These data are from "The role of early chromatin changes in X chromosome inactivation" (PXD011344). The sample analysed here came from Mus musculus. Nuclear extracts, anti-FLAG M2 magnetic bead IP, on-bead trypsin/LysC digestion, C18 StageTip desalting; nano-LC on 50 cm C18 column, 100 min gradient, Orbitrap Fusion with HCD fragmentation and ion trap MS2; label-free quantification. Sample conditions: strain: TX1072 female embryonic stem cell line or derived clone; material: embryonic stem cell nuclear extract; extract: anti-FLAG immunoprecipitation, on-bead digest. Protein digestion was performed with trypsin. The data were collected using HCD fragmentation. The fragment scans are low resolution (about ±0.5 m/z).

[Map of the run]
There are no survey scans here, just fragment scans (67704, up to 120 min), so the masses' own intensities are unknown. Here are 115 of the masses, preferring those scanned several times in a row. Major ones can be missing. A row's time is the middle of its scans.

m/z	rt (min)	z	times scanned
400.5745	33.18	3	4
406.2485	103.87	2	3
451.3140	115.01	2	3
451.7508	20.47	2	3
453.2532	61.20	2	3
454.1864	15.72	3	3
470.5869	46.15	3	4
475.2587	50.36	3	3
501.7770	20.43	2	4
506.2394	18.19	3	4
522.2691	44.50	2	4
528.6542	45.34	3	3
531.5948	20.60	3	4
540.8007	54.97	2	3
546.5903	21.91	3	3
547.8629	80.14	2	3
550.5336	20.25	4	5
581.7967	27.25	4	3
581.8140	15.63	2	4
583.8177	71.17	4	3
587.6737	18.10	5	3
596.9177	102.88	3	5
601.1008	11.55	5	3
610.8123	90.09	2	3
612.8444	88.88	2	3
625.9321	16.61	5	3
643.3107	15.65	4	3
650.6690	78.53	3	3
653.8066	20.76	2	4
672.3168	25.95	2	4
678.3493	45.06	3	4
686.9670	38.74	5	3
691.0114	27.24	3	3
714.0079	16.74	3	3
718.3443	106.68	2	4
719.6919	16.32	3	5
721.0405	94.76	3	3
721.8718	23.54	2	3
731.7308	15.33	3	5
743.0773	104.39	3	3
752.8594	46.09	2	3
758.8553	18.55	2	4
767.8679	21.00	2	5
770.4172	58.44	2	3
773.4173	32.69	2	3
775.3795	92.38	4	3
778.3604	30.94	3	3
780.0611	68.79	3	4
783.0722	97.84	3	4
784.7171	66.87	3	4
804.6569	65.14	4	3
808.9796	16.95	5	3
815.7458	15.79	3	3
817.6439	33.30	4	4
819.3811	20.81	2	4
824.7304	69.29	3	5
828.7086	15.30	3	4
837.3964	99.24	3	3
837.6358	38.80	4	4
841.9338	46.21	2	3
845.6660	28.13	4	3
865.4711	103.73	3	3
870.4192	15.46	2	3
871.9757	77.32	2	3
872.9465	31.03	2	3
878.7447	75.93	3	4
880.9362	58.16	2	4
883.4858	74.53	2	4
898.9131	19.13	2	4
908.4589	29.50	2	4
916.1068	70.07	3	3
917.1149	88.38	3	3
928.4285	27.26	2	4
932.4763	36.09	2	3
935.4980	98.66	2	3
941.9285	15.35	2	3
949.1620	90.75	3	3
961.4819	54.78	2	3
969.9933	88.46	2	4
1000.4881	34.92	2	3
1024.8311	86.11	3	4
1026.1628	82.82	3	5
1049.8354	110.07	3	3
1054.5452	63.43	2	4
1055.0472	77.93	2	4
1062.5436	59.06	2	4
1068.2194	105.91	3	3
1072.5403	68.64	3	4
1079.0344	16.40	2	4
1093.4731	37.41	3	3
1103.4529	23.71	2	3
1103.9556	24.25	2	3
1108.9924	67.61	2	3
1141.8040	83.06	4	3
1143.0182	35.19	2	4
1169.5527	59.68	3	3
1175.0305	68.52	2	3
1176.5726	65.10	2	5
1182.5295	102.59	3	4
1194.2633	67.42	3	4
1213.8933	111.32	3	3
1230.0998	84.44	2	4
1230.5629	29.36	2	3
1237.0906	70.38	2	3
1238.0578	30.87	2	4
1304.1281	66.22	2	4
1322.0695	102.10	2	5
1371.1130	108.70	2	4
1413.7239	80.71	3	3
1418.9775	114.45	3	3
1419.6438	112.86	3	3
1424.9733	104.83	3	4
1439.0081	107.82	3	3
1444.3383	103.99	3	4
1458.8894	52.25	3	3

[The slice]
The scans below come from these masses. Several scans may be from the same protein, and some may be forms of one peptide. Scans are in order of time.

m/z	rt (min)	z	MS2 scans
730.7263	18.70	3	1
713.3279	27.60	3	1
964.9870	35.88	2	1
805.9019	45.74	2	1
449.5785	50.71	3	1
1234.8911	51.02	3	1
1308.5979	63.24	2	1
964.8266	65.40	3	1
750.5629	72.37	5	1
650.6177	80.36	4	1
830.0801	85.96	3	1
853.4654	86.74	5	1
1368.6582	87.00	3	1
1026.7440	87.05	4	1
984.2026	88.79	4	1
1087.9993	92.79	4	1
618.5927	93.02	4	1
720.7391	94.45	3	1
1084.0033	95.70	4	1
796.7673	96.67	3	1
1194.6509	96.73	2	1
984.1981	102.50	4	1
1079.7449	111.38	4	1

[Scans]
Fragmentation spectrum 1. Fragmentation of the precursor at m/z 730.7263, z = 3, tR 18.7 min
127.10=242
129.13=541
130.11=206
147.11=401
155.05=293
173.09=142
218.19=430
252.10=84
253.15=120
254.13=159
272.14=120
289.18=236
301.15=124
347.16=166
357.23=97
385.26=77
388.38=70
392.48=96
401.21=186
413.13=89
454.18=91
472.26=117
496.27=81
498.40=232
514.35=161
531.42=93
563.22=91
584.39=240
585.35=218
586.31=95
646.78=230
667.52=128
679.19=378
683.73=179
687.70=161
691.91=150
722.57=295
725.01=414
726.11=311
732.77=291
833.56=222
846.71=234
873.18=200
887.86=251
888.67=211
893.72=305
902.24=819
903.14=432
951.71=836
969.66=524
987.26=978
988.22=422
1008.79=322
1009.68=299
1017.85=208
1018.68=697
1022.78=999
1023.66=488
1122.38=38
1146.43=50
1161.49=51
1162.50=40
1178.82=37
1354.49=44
Fragment matches:
- 129.13: y1-H2O
- 147.11: y1
- 218.19: y2
- 252.10: b2-H2O
- 253.15: b2-NH3
- 272.14: y3-NH3
- 289.18: y3
- 388.38: y4
- 498.40: b4
- 531.42: y16+++
- 725.01: p-H2O+++
- 902.24: b17++
- 951.71: b18++
- 987.26: b19++
- 1022.78: b20++
- 1161.49: b11-NH3
- 1162.50: b11-NH3 M+1
- 1178.82: b11
Match: LRLDTASSNGYQRPGSVVAAK [highly likely, 90%]

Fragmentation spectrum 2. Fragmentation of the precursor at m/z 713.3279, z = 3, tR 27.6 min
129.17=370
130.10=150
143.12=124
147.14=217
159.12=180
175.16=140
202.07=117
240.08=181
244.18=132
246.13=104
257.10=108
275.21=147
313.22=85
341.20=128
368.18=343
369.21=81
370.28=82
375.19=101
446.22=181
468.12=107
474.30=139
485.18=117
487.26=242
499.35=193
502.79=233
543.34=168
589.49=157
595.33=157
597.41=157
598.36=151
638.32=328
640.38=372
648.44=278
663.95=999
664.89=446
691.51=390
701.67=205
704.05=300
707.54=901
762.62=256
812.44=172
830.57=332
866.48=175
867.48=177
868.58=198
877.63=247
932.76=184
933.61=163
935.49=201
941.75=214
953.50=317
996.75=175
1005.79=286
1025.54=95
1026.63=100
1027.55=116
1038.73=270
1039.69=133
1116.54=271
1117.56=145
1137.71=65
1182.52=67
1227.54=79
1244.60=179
Fragment matches:
- 129.17: b2++
- 175.16: y1
- 240.08: b2-NH3
- 246.13: y2
- 257.10: b2
- 368.18: b3-NH3
- 369.21: b3-NH3 M+1
- 446.22: y4
- 485.18: y13+++
- 502.79: b9-H2O++ or y14-H2O+++
- 543.34: y5-H2O
- 597.41: b5-H2O
- 648.44: y6
- 691.51: y12++
- 707.54: p-H2O+++
- 762.62: y14++
- 866.48: y8
- 877.63: y16++
- 941.75: y17++
- 953.50: y9
- 1005.79: y18++
- 1116.54: y10
- 1117.56: y10 M+1
- 1227.54: y11-NH3
- 1244.60: y11
Match: QQQMVAAHQYSFASDGE[+14.0157]AR [about even, 50%]; else QQQMVAAHQYSFASDGEAR[+14.0157] [less likely, 25%]; else QQQMVAAHQYSFASD[+14.0157]GEAR [less likely, 20%]
The site of the modification is ambiguous.

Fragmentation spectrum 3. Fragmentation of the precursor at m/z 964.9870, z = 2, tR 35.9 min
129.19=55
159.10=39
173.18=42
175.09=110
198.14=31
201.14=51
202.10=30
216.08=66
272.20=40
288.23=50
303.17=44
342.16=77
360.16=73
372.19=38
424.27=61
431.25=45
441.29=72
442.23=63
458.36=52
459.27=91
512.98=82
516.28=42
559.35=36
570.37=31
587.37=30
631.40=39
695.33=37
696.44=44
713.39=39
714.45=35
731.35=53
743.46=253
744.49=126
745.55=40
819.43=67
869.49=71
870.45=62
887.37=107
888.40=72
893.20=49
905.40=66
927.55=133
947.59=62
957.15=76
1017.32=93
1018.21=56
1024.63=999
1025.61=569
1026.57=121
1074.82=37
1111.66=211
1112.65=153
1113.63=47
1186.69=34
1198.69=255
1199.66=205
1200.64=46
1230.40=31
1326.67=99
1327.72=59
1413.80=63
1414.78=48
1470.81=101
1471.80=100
Fragment matches:
- 175.09: y1
- 288.23: y2
- 342.16: b4-H2O
- 360.16: b4
- 431.25: a5
- 458.36: y4
- 459.27: b5
- 512.98: y10++
- 516.28: b6
- 559.35: y5
- 713.39: b8-H2O
- 731.35: b8
- 743.46: y7
- 744.49: y7 M+1
- 887.37: b10-H2O
- 893.20: y18++
- 905.40: b10
- 927.55: y9
- 1024.63: y10
- 1025.61: y10 M+1
- 1111.66: y11
- 1112.65: y11 M+1
- 1186.69: b13
- 1198.69: y12
- 1199.66: y12 M+1
- 1326.67: y13
- 1327.72: y13 M+1
- 1413.80: y14
- 1414.78: y14 M+1
- 1470.81: y15
Match: GSSQVGSQSSPPSPSTGLLR [almost certain, 99%]

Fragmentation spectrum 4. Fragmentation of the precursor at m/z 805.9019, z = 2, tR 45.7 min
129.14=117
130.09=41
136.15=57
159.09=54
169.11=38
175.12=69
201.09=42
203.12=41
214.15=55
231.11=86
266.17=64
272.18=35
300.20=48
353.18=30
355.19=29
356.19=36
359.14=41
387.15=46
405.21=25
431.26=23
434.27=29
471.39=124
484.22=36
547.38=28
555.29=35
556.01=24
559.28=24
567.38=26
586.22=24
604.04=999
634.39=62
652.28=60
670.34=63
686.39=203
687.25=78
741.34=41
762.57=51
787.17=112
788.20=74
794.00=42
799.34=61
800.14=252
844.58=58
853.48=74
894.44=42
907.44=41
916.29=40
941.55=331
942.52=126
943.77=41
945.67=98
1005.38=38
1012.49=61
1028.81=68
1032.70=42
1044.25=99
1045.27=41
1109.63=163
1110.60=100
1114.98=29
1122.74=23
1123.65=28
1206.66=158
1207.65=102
Fragment matches:
- 175.12: y1
- 203.12: a2
- 231.11: b2
- 272.18: y2-H2O
- 300.20: b3-H2O
- 359.14: y3-H2O
- 387.15: b4-H2O
- 405.21: b4
- 434.27: y4
- 471.39: y9++
- 484.22: b5-H2O
- 547.38: y5
- 555.29: y11++
- 604.04: y12++
- 634.39: y6
- 652.28: b7-H2O
- 670.34: b7
- 844.58: y8
- 941.55: y9
- 942.52: y9 M+1
- 1012.49: y10
- 1109.63: y11
- 1110.60: y11 M+1
- 1206.66: y12
- 1207.65: y12 M+1
Match: TESSPPAPPISLGSDR [almost certain, 99%]

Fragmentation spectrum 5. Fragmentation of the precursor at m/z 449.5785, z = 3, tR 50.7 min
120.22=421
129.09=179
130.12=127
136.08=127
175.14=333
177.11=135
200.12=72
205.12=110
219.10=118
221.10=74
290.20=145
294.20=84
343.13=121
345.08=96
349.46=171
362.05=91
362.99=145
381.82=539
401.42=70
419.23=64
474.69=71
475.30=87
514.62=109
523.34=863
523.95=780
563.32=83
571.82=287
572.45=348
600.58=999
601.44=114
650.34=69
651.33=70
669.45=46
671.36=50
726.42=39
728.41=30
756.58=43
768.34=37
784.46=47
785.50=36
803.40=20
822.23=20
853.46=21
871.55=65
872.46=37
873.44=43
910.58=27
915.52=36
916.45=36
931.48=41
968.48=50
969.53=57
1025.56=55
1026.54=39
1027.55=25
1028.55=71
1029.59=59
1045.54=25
Fragment matches:
- 120.22: Imm-F
- 175.14: y1
- 177.11: a2
- 205.12: b2
- 290.20: y2
- 345.08: y5++
- 349.46: y8+++
- 381.82: y9+++
- 401.42: y6++
- 419.23: y3
- 474.69: y7++
- 514.62: y8-H2O++ or y8-NH3++
- 523.34: y8++
- 571.82: y9++
- 600.58: y10++
- 671.36: y5-NH3
- 784.46: y6-NH3
- 910.58: b8-H2O
- 931.48: y7-NH3
- 1028.55: y8-NH3
- 1029.59: y8-NH3 M+1
- 1045.54: y8
Match: FGPPFLIREDR [almost certain, 99%]

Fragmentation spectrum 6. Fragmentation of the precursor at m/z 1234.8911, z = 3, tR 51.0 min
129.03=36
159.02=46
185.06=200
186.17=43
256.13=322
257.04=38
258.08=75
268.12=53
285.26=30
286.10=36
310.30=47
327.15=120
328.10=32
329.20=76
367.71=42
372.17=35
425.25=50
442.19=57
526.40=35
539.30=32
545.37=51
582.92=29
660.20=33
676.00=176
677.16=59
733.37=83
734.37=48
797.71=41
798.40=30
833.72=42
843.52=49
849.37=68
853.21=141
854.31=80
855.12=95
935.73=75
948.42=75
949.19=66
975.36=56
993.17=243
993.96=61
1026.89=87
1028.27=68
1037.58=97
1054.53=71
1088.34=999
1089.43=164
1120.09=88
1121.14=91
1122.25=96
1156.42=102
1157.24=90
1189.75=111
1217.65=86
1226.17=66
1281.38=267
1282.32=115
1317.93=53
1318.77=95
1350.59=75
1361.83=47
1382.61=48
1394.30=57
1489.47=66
Fragment matches:
- 185.06: b2
- 256.13: b3
- 327.15: b4
- 367.71: y6++
- 442.19: b5
- 539.30: b6
- 582.92: y10++
- 676.00: y12++
- 733.37: y13++
- 849.37: y7
- 993.17: y28+++
- 1026.89: y29+++
- 1350.59: y12
Match: [+42.0106]-AAAADPSTPASSGLSPKEEGELEDGEISDDDNSRSR [highly likely, 90%]

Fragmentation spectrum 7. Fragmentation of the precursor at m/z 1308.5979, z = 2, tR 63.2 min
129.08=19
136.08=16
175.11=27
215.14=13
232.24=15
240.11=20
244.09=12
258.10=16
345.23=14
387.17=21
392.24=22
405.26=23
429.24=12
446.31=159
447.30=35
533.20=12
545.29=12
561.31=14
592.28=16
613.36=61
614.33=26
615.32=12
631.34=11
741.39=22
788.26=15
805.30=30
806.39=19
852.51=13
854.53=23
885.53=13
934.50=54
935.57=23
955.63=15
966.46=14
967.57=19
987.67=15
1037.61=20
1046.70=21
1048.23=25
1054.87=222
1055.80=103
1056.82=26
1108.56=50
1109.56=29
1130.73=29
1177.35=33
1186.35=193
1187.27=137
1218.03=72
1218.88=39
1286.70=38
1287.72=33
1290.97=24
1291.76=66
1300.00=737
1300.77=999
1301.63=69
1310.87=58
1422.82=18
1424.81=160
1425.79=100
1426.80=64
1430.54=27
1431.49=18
Fragment matches:
- 175.11: y1
- 345.23: y3
- 446.31: y4
- 447.30: y4 M+1
- 561.31: y5
- 805.30: b6
- 806.39: b6 M+1
- 934.50: b7
- 935.57: b7 M+1
- 966.46: y8
- 1108.56: y10
- 1109.56: y10 M+1
- 1177.35: b9-H2O
- 1300.00: p-H2O++
Match: QMREMEENFALEAANYQDTIGR [almost certain, 99%]

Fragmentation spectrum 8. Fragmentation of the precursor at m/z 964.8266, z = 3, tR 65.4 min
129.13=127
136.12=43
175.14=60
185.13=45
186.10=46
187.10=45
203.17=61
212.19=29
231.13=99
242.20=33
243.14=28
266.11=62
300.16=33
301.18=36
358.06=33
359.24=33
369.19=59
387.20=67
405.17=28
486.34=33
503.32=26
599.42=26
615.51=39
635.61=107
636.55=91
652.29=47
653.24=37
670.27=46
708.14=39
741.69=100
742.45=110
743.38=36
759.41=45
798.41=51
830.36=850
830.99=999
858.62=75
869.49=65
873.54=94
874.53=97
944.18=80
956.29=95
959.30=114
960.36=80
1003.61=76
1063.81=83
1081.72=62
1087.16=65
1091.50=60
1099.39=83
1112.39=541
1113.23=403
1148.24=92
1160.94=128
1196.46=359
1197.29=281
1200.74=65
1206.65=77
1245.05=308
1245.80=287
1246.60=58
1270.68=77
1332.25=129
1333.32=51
Compared with scan 4, the neutral mass is about 1281.67 Da heavier. Recurring here: that scan's b2, b4, b7 and y1. Shifted by that mass, divided by the ion's charge: scan 4's y9++ to 1112.39 (y21++ here), y11++ to 1196.46 (y23++ here), y12++ to 1245.05 (y24++ here).
Fragment matches:
- 175.14: y1
- 231.13: b2
- 359.24: y3
- 387.20: b4-H2O
- 405.17: b4
- 670.27: b7
- 741.69: y21+++
- 830.36: y15++ or y24+++
- 858.62: y16++
- 1003.61: y9
- 1063.81: y20++
- 1112.39: y21++
- 1196.46: y23++
- 1206.65: a13
- 1245.05: y24++
Match: TESSPPAPPISLGSDRLSPAAMNEQALR [highly likely, 90%]

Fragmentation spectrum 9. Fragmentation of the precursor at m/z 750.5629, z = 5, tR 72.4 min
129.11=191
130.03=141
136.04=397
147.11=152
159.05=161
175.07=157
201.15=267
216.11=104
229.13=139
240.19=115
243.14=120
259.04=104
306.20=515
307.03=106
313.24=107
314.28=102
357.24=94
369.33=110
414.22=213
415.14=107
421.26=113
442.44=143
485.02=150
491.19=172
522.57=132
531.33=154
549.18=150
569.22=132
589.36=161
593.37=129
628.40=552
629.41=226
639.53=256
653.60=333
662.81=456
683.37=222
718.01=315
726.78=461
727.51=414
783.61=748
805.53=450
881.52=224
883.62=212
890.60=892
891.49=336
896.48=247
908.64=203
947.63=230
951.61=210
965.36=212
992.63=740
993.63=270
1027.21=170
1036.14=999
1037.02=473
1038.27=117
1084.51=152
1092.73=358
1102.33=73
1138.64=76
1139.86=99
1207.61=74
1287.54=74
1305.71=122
Fragment matches:
- 129.11: a1
- 175.07: y1
- 306.20: y2
- 414.22: b4
- 421.26: y3
- 549.18: b10++
- 639.53: b6
- 653.60: y5
- 662.81: b12++
- 683.37: y12++
- 726.78: b13++
- 783.61: b14++
- 805.53: y14++
- 883.62: b16++
- 890.60: y16++
- 896.48: y7 or b8
- 992.63: y18++
- 1036.14: y19++
- 1092.73: y20++
- 1102.33: y9-H2O
- 1207.61: y10
Match: RGLSPQEKAELDQLLSGFGLEDSASSHKDMTDMR [almost certain, 99%]

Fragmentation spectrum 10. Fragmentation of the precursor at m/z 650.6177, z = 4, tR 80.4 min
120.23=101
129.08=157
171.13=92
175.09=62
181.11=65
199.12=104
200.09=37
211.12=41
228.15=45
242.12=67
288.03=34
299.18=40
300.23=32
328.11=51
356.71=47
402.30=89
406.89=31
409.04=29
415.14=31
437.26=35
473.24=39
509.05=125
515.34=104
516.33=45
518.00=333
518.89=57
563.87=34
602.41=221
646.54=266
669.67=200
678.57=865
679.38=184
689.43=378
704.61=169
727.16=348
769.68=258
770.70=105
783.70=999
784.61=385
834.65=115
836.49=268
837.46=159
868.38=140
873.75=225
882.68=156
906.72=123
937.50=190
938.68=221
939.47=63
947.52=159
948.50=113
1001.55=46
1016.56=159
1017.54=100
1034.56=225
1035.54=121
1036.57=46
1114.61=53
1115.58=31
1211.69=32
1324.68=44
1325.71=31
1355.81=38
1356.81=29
Fragment matches:
- 120.23: Imm-F
- 175.09: y1
- 242.12: b2
- 402.30: y3
- 515.34: y4
- 516.33: y4 M+1
- 518.00: y9++
- 602.41: y5
- 678.57: b12++
- 689.43: y6
- 727.16: b13++
- 783.70: b14++
- 836.49: y7
- 837.46: y7 M+1
- 868.38: b8-H2O
- 873.75: b16-H2O++
- 882.68: b16++
- 937.50: y8
- 947.52: b17-NH3++ or b17-H2O++
- 1016.56: y9-H2O
- 1034.56: y9
- 1035.54: y9 M+1
- 1355.81: b12
- 1356.81: b12 M+1
Match: KLLEGEESRISLPLPTFSSLNLR [almost certain, 99%]

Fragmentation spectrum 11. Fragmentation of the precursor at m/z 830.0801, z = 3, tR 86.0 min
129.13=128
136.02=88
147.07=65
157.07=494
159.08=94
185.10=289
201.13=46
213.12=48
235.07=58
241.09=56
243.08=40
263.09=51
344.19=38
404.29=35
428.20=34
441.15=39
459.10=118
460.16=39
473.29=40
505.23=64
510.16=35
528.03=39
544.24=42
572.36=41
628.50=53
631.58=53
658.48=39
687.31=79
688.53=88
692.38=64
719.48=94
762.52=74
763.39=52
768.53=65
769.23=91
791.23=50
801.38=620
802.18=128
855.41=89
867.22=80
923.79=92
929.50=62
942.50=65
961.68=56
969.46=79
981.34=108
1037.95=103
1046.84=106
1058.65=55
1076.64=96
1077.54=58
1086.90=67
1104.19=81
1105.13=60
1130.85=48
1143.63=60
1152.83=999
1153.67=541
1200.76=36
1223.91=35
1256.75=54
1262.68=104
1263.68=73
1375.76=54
Fragment matches:
- 129.13: y1-H2O
- 147.07: y1
- 157.07: a2
- 159.08: Imm-W
- 185.10: b2
- 404.29: y4
- 505.23: y5
- 510.16: b5-H2O
- 688.53: y12++
- 719.48: y7
- 801.38: y21+++
- 867.22: y15++
- 923.79: y16++
- 961.68: y9
- 981.34: y17++
- 1037.95: y18-H2O++ or y18-NH3++
- 1046.84: y18++
- 1058.65: y10-H2O
- 1076.64: y10
- 1077.54: y10 M+1
- 1104.19: y19++
- 1152.83: y20++
- 1262.68: y11
- 1263.68: y11 M+1
- 1375.76: y12
Match: SPPDMDIDIELWDNKTITSGLK [almost certain, 99%]

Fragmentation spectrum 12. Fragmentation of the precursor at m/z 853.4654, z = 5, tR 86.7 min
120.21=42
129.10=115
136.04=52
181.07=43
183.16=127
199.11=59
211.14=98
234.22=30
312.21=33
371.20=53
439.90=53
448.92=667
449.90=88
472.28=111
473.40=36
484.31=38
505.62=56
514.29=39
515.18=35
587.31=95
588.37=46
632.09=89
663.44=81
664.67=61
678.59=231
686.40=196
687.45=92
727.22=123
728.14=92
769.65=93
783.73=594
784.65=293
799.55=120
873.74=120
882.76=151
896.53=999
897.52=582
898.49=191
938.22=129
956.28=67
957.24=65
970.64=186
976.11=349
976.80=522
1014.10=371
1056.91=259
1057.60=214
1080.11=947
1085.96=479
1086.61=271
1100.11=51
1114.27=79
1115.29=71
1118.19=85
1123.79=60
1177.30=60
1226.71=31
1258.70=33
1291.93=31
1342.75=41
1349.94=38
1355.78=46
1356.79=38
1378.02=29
Compared with scan 10, the neutral mass is about 1663.85 Da heavier. The peaks in common include scan 10's b12++, b14++ and b16++. Moved by the same mass, divided by the ion's charge: scan 10's y9++ to 1349.94 (y24++ here).
Fragment matches:
- 120.21: Imm-F
- 129.10: y1-H2O
- 234.22: y2
- 371.20: y3
- 448.92: y8++
- 472.28: y4
- 473.40: y4 M+1
- 484.31: b4
- 587.31: y5
- 588.37: y5 M+1
- 678.59: b12++
- 686.40: y6
- 687.45: y6 M+1
- 783.73: b14++
- 799.55: y7 or b7
- 882.76: b16++
- 896.53: y8
- 897.52: y8 M+1
- 938.22: y25+++ or b25+++
- 956.28: b17++
- 976.11: b26+++
- 976.80: y17++
- 1056.91: b28+++
- 1085.96: b29+++
- 1177.30: y21++
- 1349.94: y24++
Match: KLLEGEESRISLPLPTFSSLNLRETNLESLPLVDTHSK [highly likely, 90%]

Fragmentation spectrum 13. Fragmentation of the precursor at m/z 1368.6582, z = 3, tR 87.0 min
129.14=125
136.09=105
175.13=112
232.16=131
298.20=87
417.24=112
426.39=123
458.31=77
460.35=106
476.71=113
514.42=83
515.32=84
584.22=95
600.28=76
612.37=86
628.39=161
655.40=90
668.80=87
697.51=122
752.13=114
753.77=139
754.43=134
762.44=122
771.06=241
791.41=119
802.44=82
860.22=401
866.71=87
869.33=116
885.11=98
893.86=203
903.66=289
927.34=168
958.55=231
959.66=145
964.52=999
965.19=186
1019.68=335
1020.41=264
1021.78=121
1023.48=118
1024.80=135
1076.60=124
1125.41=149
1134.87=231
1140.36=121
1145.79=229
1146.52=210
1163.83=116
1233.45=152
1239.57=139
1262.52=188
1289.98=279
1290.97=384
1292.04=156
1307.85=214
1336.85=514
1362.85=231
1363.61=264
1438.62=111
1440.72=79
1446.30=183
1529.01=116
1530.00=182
Fragment matches:
- 136.09: Imm-Y
- 175.13: y1 or b2
- 417.24: b4
- 426.39: y6++
- 460.35: y3
- 476.71: y7++
- 600.28: b6-NH3
- 612.37: y10++
- 668.80: y11++
- 697.51: y12++
- 860.22: y15++
- 903.66: y16++
- 958.55: b19++
- 1163.83: y21++
- 1290.97: b26-H2O++ or b26-NH3++
- 1336.85: y11
- 1362.85: p-H2O+++
Match: SSQNSLLSDGFGNGVAEDHNGVLSPDLGLGVDTLYDRER [highly likely, 90%]

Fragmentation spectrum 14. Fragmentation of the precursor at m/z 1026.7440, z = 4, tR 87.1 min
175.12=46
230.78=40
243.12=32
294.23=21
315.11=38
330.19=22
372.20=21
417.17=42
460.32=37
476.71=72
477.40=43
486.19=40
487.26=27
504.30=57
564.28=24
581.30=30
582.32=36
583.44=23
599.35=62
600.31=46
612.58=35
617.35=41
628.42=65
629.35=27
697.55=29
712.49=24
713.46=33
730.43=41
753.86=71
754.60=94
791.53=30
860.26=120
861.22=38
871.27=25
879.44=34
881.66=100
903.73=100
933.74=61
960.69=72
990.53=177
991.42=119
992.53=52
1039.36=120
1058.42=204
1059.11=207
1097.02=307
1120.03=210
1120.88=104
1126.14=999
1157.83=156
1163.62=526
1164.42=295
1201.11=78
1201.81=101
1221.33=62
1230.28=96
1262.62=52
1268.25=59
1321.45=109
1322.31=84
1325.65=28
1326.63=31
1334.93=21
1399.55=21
The same neutral mass as scan 13, in a different charge state and at about the same time. The peaks in common include that scan's b4, y3, y7++, y12++, y15++, y16++ and y21++.
Fragment matches:
- 230.78: y3++
- 417.17: b4
- 460.32: y3
- 476.71: y7++
- 486.19: b5-H2O
- 504.30: b5
- 599.35: b6-H2O
- 617.35: b6
- 697.55: y12++
- 730.43: b7
- 753.86: y13++
- 860.26: y15++
- 903.73: y16++
- 990.53: y28+++
- 1039.36: y29+++
- 1058.42: y30+++
- 1097.02: y31+++
- 1163.62: y21++
- 1221.33: y22++
- 1230.28: y35+++
- 1321.45: y24++
Match: SSQNSLLSDGFGNGVAEDHNGVLSPDLGLGVDTLYDRER [almost certain, 99%]

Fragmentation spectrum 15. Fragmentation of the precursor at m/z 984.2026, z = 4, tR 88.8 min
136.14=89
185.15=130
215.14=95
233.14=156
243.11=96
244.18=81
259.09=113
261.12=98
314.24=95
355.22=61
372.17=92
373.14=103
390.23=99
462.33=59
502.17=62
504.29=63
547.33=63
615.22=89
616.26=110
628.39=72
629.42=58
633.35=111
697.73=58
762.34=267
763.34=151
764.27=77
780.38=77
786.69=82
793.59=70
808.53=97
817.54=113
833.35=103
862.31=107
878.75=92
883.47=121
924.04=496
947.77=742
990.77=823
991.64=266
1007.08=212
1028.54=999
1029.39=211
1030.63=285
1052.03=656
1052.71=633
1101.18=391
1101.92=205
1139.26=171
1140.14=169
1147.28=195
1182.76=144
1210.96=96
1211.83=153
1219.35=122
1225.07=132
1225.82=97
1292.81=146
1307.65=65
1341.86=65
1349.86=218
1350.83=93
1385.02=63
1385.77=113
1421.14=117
Fragment matches:
- 136.14: Imm-Y
- 233.14: a2
- 243.11: b2-H2O
- 261.12: b2
- 372.17: b3-H2O
- 390.23: b3
- 502.17: b4-NH3
- 547.33: b9++
- 615.22: b5-H2O
- 616.26: b5-NH3
- 633.35: b5 or y10++
- 697.73: y11++
- 762.34: b6-H2O
- 780.38: b6
- 833.35: b7-H2O
- 924.04: y23+++
- 947.77: y24+++
- 990.77: y25+++
- 1028.54: y26+++
- 1147.28: y19++
- 1211.83: y20++
- 1385.77: y23++
- 1421.14: y24++
Match: EMEENFALEAANYEDTIGRLQDEIQNM[+15.9949]KEEMAR [about even, 40%]; else EMEENFALEAANYQDTIGRLQDEIQNM[+15.9949]KEEMAR as its M+1 isotope [less likely, 25%]; else EMEENFALEAANYQDTIGRLQDEIQNMKEEM[+15.9949]AR as its M+1 isotope [less likely, 15%]; else EMEENFALEAAN[+0.9840]YQDTIGRLQDEIQNM[+15.9949]KEEMAR [less likely, 5%]

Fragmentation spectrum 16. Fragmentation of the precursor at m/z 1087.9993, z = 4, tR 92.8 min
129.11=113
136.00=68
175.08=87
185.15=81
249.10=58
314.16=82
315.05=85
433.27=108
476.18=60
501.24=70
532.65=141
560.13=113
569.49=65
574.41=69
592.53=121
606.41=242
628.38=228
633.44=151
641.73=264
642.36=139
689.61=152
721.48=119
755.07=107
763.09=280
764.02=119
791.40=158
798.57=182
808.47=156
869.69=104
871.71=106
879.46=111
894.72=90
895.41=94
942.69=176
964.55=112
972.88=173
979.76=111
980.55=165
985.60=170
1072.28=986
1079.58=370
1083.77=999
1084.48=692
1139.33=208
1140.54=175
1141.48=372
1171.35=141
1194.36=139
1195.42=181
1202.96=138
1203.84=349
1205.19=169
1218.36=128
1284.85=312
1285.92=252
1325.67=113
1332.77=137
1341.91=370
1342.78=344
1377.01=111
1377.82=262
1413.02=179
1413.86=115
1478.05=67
Fragment matches:
- 136.00: Imm-Y
- 175.08: y1
- 476.18: b7++
- 532.65: b8++
- 606.41: b9++
- 641.73: b10++
- 721.48: y18+++
- 763.09: b12++ or y6
- 798.57: b13++
- 895.41: y22+++
- 942.69: y24+++
- 1072.28: b27+++
- 1083.77: p-H2O++++
- 1139.33: y19++
- 1203.84: y20++
- 1284.85: y21++
- 1341.91: y22++
- 1377.82: y23++
- 1413.02: y24++
- 1478.05: y25++
Match: QMREM[+15.9949]EENFALEAANYEDTIGRLQDEIQNMKEEMAR [about even, 55%]; else QM[+15.9949]REMEENFALEAANYEDTIGRLQDEIQNMKEEMAR [less likely, 35%]
The site of the modification is ambiguous.

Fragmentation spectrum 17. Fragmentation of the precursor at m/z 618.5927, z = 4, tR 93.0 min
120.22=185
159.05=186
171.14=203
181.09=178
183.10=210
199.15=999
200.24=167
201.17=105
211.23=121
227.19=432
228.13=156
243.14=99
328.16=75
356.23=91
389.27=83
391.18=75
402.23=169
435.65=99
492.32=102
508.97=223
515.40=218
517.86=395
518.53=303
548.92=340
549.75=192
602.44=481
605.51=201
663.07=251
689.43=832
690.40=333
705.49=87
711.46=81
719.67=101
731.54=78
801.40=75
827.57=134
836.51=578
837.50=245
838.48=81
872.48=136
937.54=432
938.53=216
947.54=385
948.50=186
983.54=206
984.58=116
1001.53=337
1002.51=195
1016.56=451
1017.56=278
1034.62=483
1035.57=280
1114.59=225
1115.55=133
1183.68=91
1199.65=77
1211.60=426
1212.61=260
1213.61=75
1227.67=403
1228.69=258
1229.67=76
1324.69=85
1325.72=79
Against scan 10, the neutral mass is about 128.10 Da lighter. Recurring here: scan 10's y3, y4, y5, y6, y7, y8, y9 and y9++. Moved by the same mass, divided by the ion's charge: that scan's b12 to 1227.67 (b11 here), b13++ to 663.07 (b12++ here), b14++ to 719.67 (b13++ here).
Fragment matches:
- 120.22: Imm-F
- 199.15: a2
- 227.19: b2
- 328.16: a3
- 356.23: b3
- 402.23: y3
- 515.40: y4
- 517.86: y9++
- 602.44: y5
- 605.51: b11-H2O++
- 663.07: b12++
- 689.43: y6
- 690.40: y6 M+1
- 719.67: b13++
- 836.51: y7
- 837.50: y7 M+1
- 937.54: y8
- 938.53: y8 M+1
- 1016.56: y9-H2O
- 1034.62: y9
- 1114.59: b10
- 1115.55: b10 M+1
- 1199.65: a11
- 1227.67: b11
- 1228.69: b11 M+1
- 1324.69: b12
- 1325.72: b12 M+1
Match: LLEGEESRISLPLPTFSSLNLR [almost certain, 99%]

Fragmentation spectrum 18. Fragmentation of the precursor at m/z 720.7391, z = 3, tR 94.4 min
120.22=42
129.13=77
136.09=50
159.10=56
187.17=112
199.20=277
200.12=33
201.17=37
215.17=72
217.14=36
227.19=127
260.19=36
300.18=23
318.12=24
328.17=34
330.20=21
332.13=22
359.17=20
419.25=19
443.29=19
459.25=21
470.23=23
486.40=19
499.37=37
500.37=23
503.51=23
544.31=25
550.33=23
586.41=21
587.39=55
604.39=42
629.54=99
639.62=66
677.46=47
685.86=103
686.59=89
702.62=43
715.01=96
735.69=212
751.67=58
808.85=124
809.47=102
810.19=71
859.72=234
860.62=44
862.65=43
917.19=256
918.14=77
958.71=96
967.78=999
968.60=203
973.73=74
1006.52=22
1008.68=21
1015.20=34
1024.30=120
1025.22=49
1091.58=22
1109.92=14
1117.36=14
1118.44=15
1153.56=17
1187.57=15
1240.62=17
Fragment matches:
- 120.22: Imm-F
- 187.17: y3++
- 199.20: a2
- 227.19: b2
- 300.18: a3
- 328.17: b3
- 443.29: b4
- 544.31: b5
- 587.39: y5
- 629.54: y11++
- 685.86: y12++
- 715.01: p-H2O+++
- 735.69: y13++
- 808.85: y14++
- 859.72: y15++
- 917.19: y16++
- 958.71: y17-H2O++
- 967.78: y17++
- 1024.30: y18++
Match: LLTDTFVLSQALRDTLTPR [almost certain, 99%]

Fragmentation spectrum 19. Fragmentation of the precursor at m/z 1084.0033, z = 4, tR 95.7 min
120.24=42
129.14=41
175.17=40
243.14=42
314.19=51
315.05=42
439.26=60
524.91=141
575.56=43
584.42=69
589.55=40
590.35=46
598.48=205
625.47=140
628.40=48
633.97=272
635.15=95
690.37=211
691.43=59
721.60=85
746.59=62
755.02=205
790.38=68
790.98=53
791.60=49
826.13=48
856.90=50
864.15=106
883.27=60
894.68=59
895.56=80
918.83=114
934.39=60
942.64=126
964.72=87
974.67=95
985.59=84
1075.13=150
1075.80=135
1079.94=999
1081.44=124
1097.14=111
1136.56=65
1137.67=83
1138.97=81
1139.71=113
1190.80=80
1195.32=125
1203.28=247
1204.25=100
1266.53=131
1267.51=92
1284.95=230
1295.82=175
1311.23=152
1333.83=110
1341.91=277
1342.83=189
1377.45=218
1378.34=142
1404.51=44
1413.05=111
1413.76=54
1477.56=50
Fragment matches:
- 175.17: y1
- 524.91: b8++
- 598.48: b9++
- 625.47: y10++
- 633.97: b10++
- 690.37: b11++
- 721.60: y18+++
- 755.02: b12++
- 790.38: b13++
- 918.83: y23+++
- 934.39: b7
- 942.64: y24+++
- 964.72: b16++
- 974.67: y16++
- 1081.44: y18++
- 1136.56: y9
- 1138.97: y19++
- 1190.80: b30+++
- 1195.32: b9
- 1203.28: y20++
- 1266.53: b10
- 1267.51: b10 M+1
- 1284.95: y21++
- 1341.91: y22++
- 1377.45: y23++
- 1413.05: y24++
- 1477.56: y25++
Match: QMREMEENFALEAANYEDTIGRLQDEIQNMKEEMAR [highly likely, 90%]

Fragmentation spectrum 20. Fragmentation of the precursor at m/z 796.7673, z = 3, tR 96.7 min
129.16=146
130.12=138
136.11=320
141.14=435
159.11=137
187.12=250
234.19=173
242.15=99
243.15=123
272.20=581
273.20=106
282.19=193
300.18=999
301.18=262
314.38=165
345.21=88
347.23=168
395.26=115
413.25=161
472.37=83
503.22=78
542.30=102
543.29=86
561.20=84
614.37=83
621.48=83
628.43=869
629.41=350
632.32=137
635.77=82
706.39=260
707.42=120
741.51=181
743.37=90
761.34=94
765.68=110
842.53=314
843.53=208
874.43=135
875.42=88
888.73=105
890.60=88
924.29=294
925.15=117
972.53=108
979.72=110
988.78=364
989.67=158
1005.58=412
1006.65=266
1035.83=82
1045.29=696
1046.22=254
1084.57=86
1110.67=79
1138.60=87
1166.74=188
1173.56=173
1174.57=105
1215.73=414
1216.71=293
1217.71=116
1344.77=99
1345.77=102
Fragment matches:
- 129.16: y1-H2O
- 136.11: Imm-Y
- 159.11: Imm-W
- 234.19: y2
- 272.20: a2
- 282.19: b2-H2O
- 300.18: b2
- 347.23: y3
- 395.26: b3-H2O
- 413.25: b3
- 503.22: y9++
- 542.30: b4
- 628.43: y6
- 629.41: y6 M+1
- 635.77: b11++
- 741.51: y7
- 765.68: y14++
- 842.53: y8
- 843.53: y8 M+1
- 888.73: y16++
- 924.29: y17++
- 988.78: y18++
- 1005.58: y9
- 1006.65: y9 M+1
- 1045.29: y19++
- 1138.60: y20++
- 1173.56: b10
- 1174.57: b10 M+1
- 1215.73: y11
- 1216.71: y11 M+1
- 1344.77: y12
- 1345.77: y12 M+1
Match: LWLEAMDGKEPIYTLPAIISK [almost certain, 99%]

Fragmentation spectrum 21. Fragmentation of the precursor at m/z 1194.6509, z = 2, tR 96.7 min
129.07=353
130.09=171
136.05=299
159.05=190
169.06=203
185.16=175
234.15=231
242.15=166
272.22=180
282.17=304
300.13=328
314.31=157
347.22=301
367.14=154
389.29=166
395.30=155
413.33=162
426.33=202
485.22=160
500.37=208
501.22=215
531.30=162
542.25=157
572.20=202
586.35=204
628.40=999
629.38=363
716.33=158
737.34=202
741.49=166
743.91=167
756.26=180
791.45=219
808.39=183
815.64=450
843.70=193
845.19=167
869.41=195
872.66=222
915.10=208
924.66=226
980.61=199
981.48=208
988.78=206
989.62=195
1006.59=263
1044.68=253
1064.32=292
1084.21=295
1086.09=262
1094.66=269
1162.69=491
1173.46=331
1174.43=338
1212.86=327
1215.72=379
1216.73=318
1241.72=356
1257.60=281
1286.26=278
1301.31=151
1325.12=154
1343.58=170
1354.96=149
The same neutral mass as scan 20, at another charge and at about the same time. Shared peaks include that scan's b4, b10, y2, y3, y6, y7, y11 and y18++.
Fragment matches:
- 129.07: y1-H2O
- 136.05: Imm-Y
- 159.05: Imm-W
- 234.15: y2
- 272.22: a2
- 282.17: b2-H2O
- 300.13: b2
- 347.22: y3
- 395.30: b3-H2O
- 413.33: b3
- 531.30: y5
- 542.25: b4
- 628.40: y6
- 629.38: y6 M+1
- 716.33: a6
- 741.49: y7
- 988.78: y18++
- 1173.46: b10
- 1215.72: y11
- 1216.73: y11 M+1
Match: LWLEAMDGKEPIYTLPAIISK [almost certain, 99%]

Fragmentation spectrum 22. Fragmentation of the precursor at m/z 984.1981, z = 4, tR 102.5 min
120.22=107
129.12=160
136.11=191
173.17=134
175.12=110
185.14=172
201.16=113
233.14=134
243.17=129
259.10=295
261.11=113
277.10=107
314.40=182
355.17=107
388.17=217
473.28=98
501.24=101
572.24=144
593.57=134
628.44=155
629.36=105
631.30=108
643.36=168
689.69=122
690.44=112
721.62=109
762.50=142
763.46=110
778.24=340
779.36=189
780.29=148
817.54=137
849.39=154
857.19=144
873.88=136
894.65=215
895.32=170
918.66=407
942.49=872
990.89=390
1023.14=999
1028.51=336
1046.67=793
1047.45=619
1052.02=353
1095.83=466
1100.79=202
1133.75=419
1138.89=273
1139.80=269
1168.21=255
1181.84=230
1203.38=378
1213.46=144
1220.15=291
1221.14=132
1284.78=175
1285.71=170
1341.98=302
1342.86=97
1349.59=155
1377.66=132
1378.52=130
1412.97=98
Against scan 19, the neutral mass is about 399.22 Da lighter. Shared peaks include scan 19's y1, y18+++, y19++, y20++, y22++, y23++, y24++ and y24+++.
Fragment matches:
- 120.22: Imm-F
- 136.11: Imm-Y
- 175.12: y1
- 259.10: b2-H2O
- 277.10: b2
- 388.17: b3-H2O
- 631.30: b5-H2O
- 721.62: y18+++
- 778.24: b6-H2O
- 779.36: b6-H2O M+1
- 849.39: b7-H2O
- 857.19: y21+++
- 894.65: y7
- 895.32: y22+++
- 942.49: y24+++
- 1095.83: y28+++
- 1100.79: b19++ or b28+++
- 1138.89: y19++
- 1203.38: y20++
- 1220.15: y31+++
- 1341.98: y22++
- 1377.66: y23++
- 1412.97: y24++
Match: EM[+15.9949]EENFALEAANYEDTIGRLQDEIQNMKEEMAR [almost certain, 99%]

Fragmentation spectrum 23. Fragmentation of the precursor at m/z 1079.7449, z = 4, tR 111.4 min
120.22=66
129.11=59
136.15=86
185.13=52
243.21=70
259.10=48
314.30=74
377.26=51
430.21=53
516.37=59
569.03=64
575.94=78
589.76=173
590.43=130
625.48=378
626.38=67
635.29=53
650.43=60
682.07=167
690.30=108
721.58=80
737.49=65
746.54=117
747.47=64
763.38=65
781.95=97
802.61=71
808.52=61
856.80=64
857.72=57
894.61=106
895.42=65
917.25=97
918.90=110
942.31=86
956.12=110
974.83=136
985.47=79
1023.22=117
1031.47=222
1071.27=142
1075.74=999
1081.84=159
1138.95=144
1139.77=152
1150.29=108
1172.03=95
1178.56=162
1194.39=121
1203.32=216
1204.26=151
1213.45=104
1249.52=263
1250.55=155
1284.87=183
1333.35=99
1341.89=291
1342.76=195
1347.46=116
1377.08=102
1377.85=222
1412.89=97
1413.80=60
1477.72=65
Against scan 19, the neutral mass is about 17.03 Da lighter. The peaks in common include scan 19's y18++, y18+++, y19++, y23++, y23+++ and y25++. Shifted by that mass, divided by the ion's charge: that scan's b7 to 917.25, b8++ to 516.37, b9 to 1178.56, b9++ to 589.76, b11++ to 682.07.
Fragment matches:
- 120.22: Imm-F
- 136.15: Imm-Y
- 243.21: b2
- 377.26: y3
- 516.37: b8++
- 569.03: y9++
- 589.76: b9++
- 625.48: b10++ or y10++
- 635.29: y5
- 682.07: b11++
- 721.58: y18+++
- 746.54: b12++
- 763.38: y6
- 781.95: b13++
- 894.61: y7
- 895.42: y7 M+1
- 917.25: b7
- 918.90: y23+++
- 956.12: b16++
- 1023.22: b26+++ or y26+++
- 1031.47: b8
- 1081.84: y18++
- 1138.95: y19++
- 1178.56: b9
- 1213.45: b21++
- 1249.52: b10 or y10
- 1333.35: y22-H2O++
- 1377.85: y23++
- 1477.72: y25++
Match: [-17.0265]-QMREMEENFALEAANYEDTIGRLQDEIQNMKEEMAR [almost certain, 99%]

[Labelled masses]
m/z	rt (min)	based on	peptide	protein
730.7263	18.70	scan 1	LRLDTASSNGYQRPGSVVAAK	Arhgap42
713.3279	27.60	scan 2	QQQMVAAHQYSFASDGE[+14.0157]AR (site uncertain)	Tns3
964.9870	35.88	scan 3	GSSQVGSQSSPPSPSTGLLR	Usp43
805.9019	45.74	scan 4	TESSPPAPPISLGSDR	Usp43
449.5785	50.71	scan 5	FGPPFLIREDR	Usp43
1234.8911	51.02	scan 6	[+42.0106]-AAAADPSTPASSGLSPKEEGELEDGEISDDDNSRSR	Zfc3h1
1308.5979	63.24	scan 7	QMREMEENFALEAANYQDTIGR	Vim
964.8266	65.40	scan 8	TESSPPAPPISLGSDRLSPAAMNEQALR	Usp43
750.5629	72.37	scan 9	RGLSPQEKAELDQLLSGFGLEDSASSHKDMTDMR	Tns3
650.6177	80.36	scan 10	KLLEGEESRISLPLPTFSSLNLR	Vim
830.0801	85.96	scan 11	SPPDMDIDIELWDNKTITSGLK	Arhgap42
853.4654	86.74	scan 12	KLLEGEESRISLPLPTFSSLNLRETNLESLPLVDTHSK	Vim
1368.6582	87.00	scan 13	SSQNSLLSDGFGNGVAEDHNGVLSPDLGLGVDTLYDRER	Tns3
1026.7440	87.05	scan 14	SSQNSLLSDGFGNGVAEDHNGVLSPDLGLGVDTLYDRER	Tns3
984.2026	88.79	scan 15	EMEENFALEAANYEDTIGRLQDEIQNM[+15.9949]KEEMAR (only a guess)	Vim (or a close relative), if the peptide is right
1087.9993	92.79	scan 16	QMREM[+15.9949]EENFALEAANYEDTIGRLQDEIQNMKEEMAR (site uncertain)	Vim (or a close relative)
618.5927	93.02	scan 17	LLEGEESRISLPLPTFSSLNLR	Vim
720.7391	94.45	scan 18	LLTDTFVLSQALRDTLTPR	Arhgef15
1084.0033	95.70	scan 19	QMREMEENFALEAANYEDTIGRLQDEIQNMKEEMAR	Vim (or a close relative)
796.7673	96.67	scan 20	LWLEAMDGKEPIYTLPAIISK	Arhgap42
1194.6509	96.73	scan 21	LWLEAMDGKEPIYTLPAIISK	Arhgap42
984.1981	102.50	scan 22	EM[+15.9949]EENFALEAANYEDTIGRLQDEIQNMKEEMAR	Vim (or a close relative)
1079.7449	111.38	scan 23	[-17.0265]-QMREMEENFALEAANYEDTIGRLQDEIQNMKEEMAR	Vim (or a close relative)

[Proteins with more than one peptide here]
- Scans 1, 11, 20 and 21: 3 peptides of Rho GTPase-activating protein 42 (Arhgap42, B2RQE8). These scans cover residues 330-350, 403-424 and 749-769 of its 841 residues.
- Scans 2, 9, 13 and 14: 3 peptides of Tensin-3 (Tns3, Q5SSZ5). These scans cover residues 415-448, 515-553 and 592-610 of its 1440 residues.
- Scans 3, 4, 5 and 8: 4 peptides of Ubiquitin carboxyl-terminal hydrolase 43 (Usp43, Q8BUM9). These scans cover residues 415-425, 958-977 and 1028-1055 of its 1132 residues.
- Scans 7, 10, 12, 16, 17, 19, 22 and 23: 6 peptides of Vimentin (Vim, P20152). These scans cover residues 343-378 and 402-439 of its 466 residues. 2 of the peptides could also come from a close relative. Scan 15 may belong here too.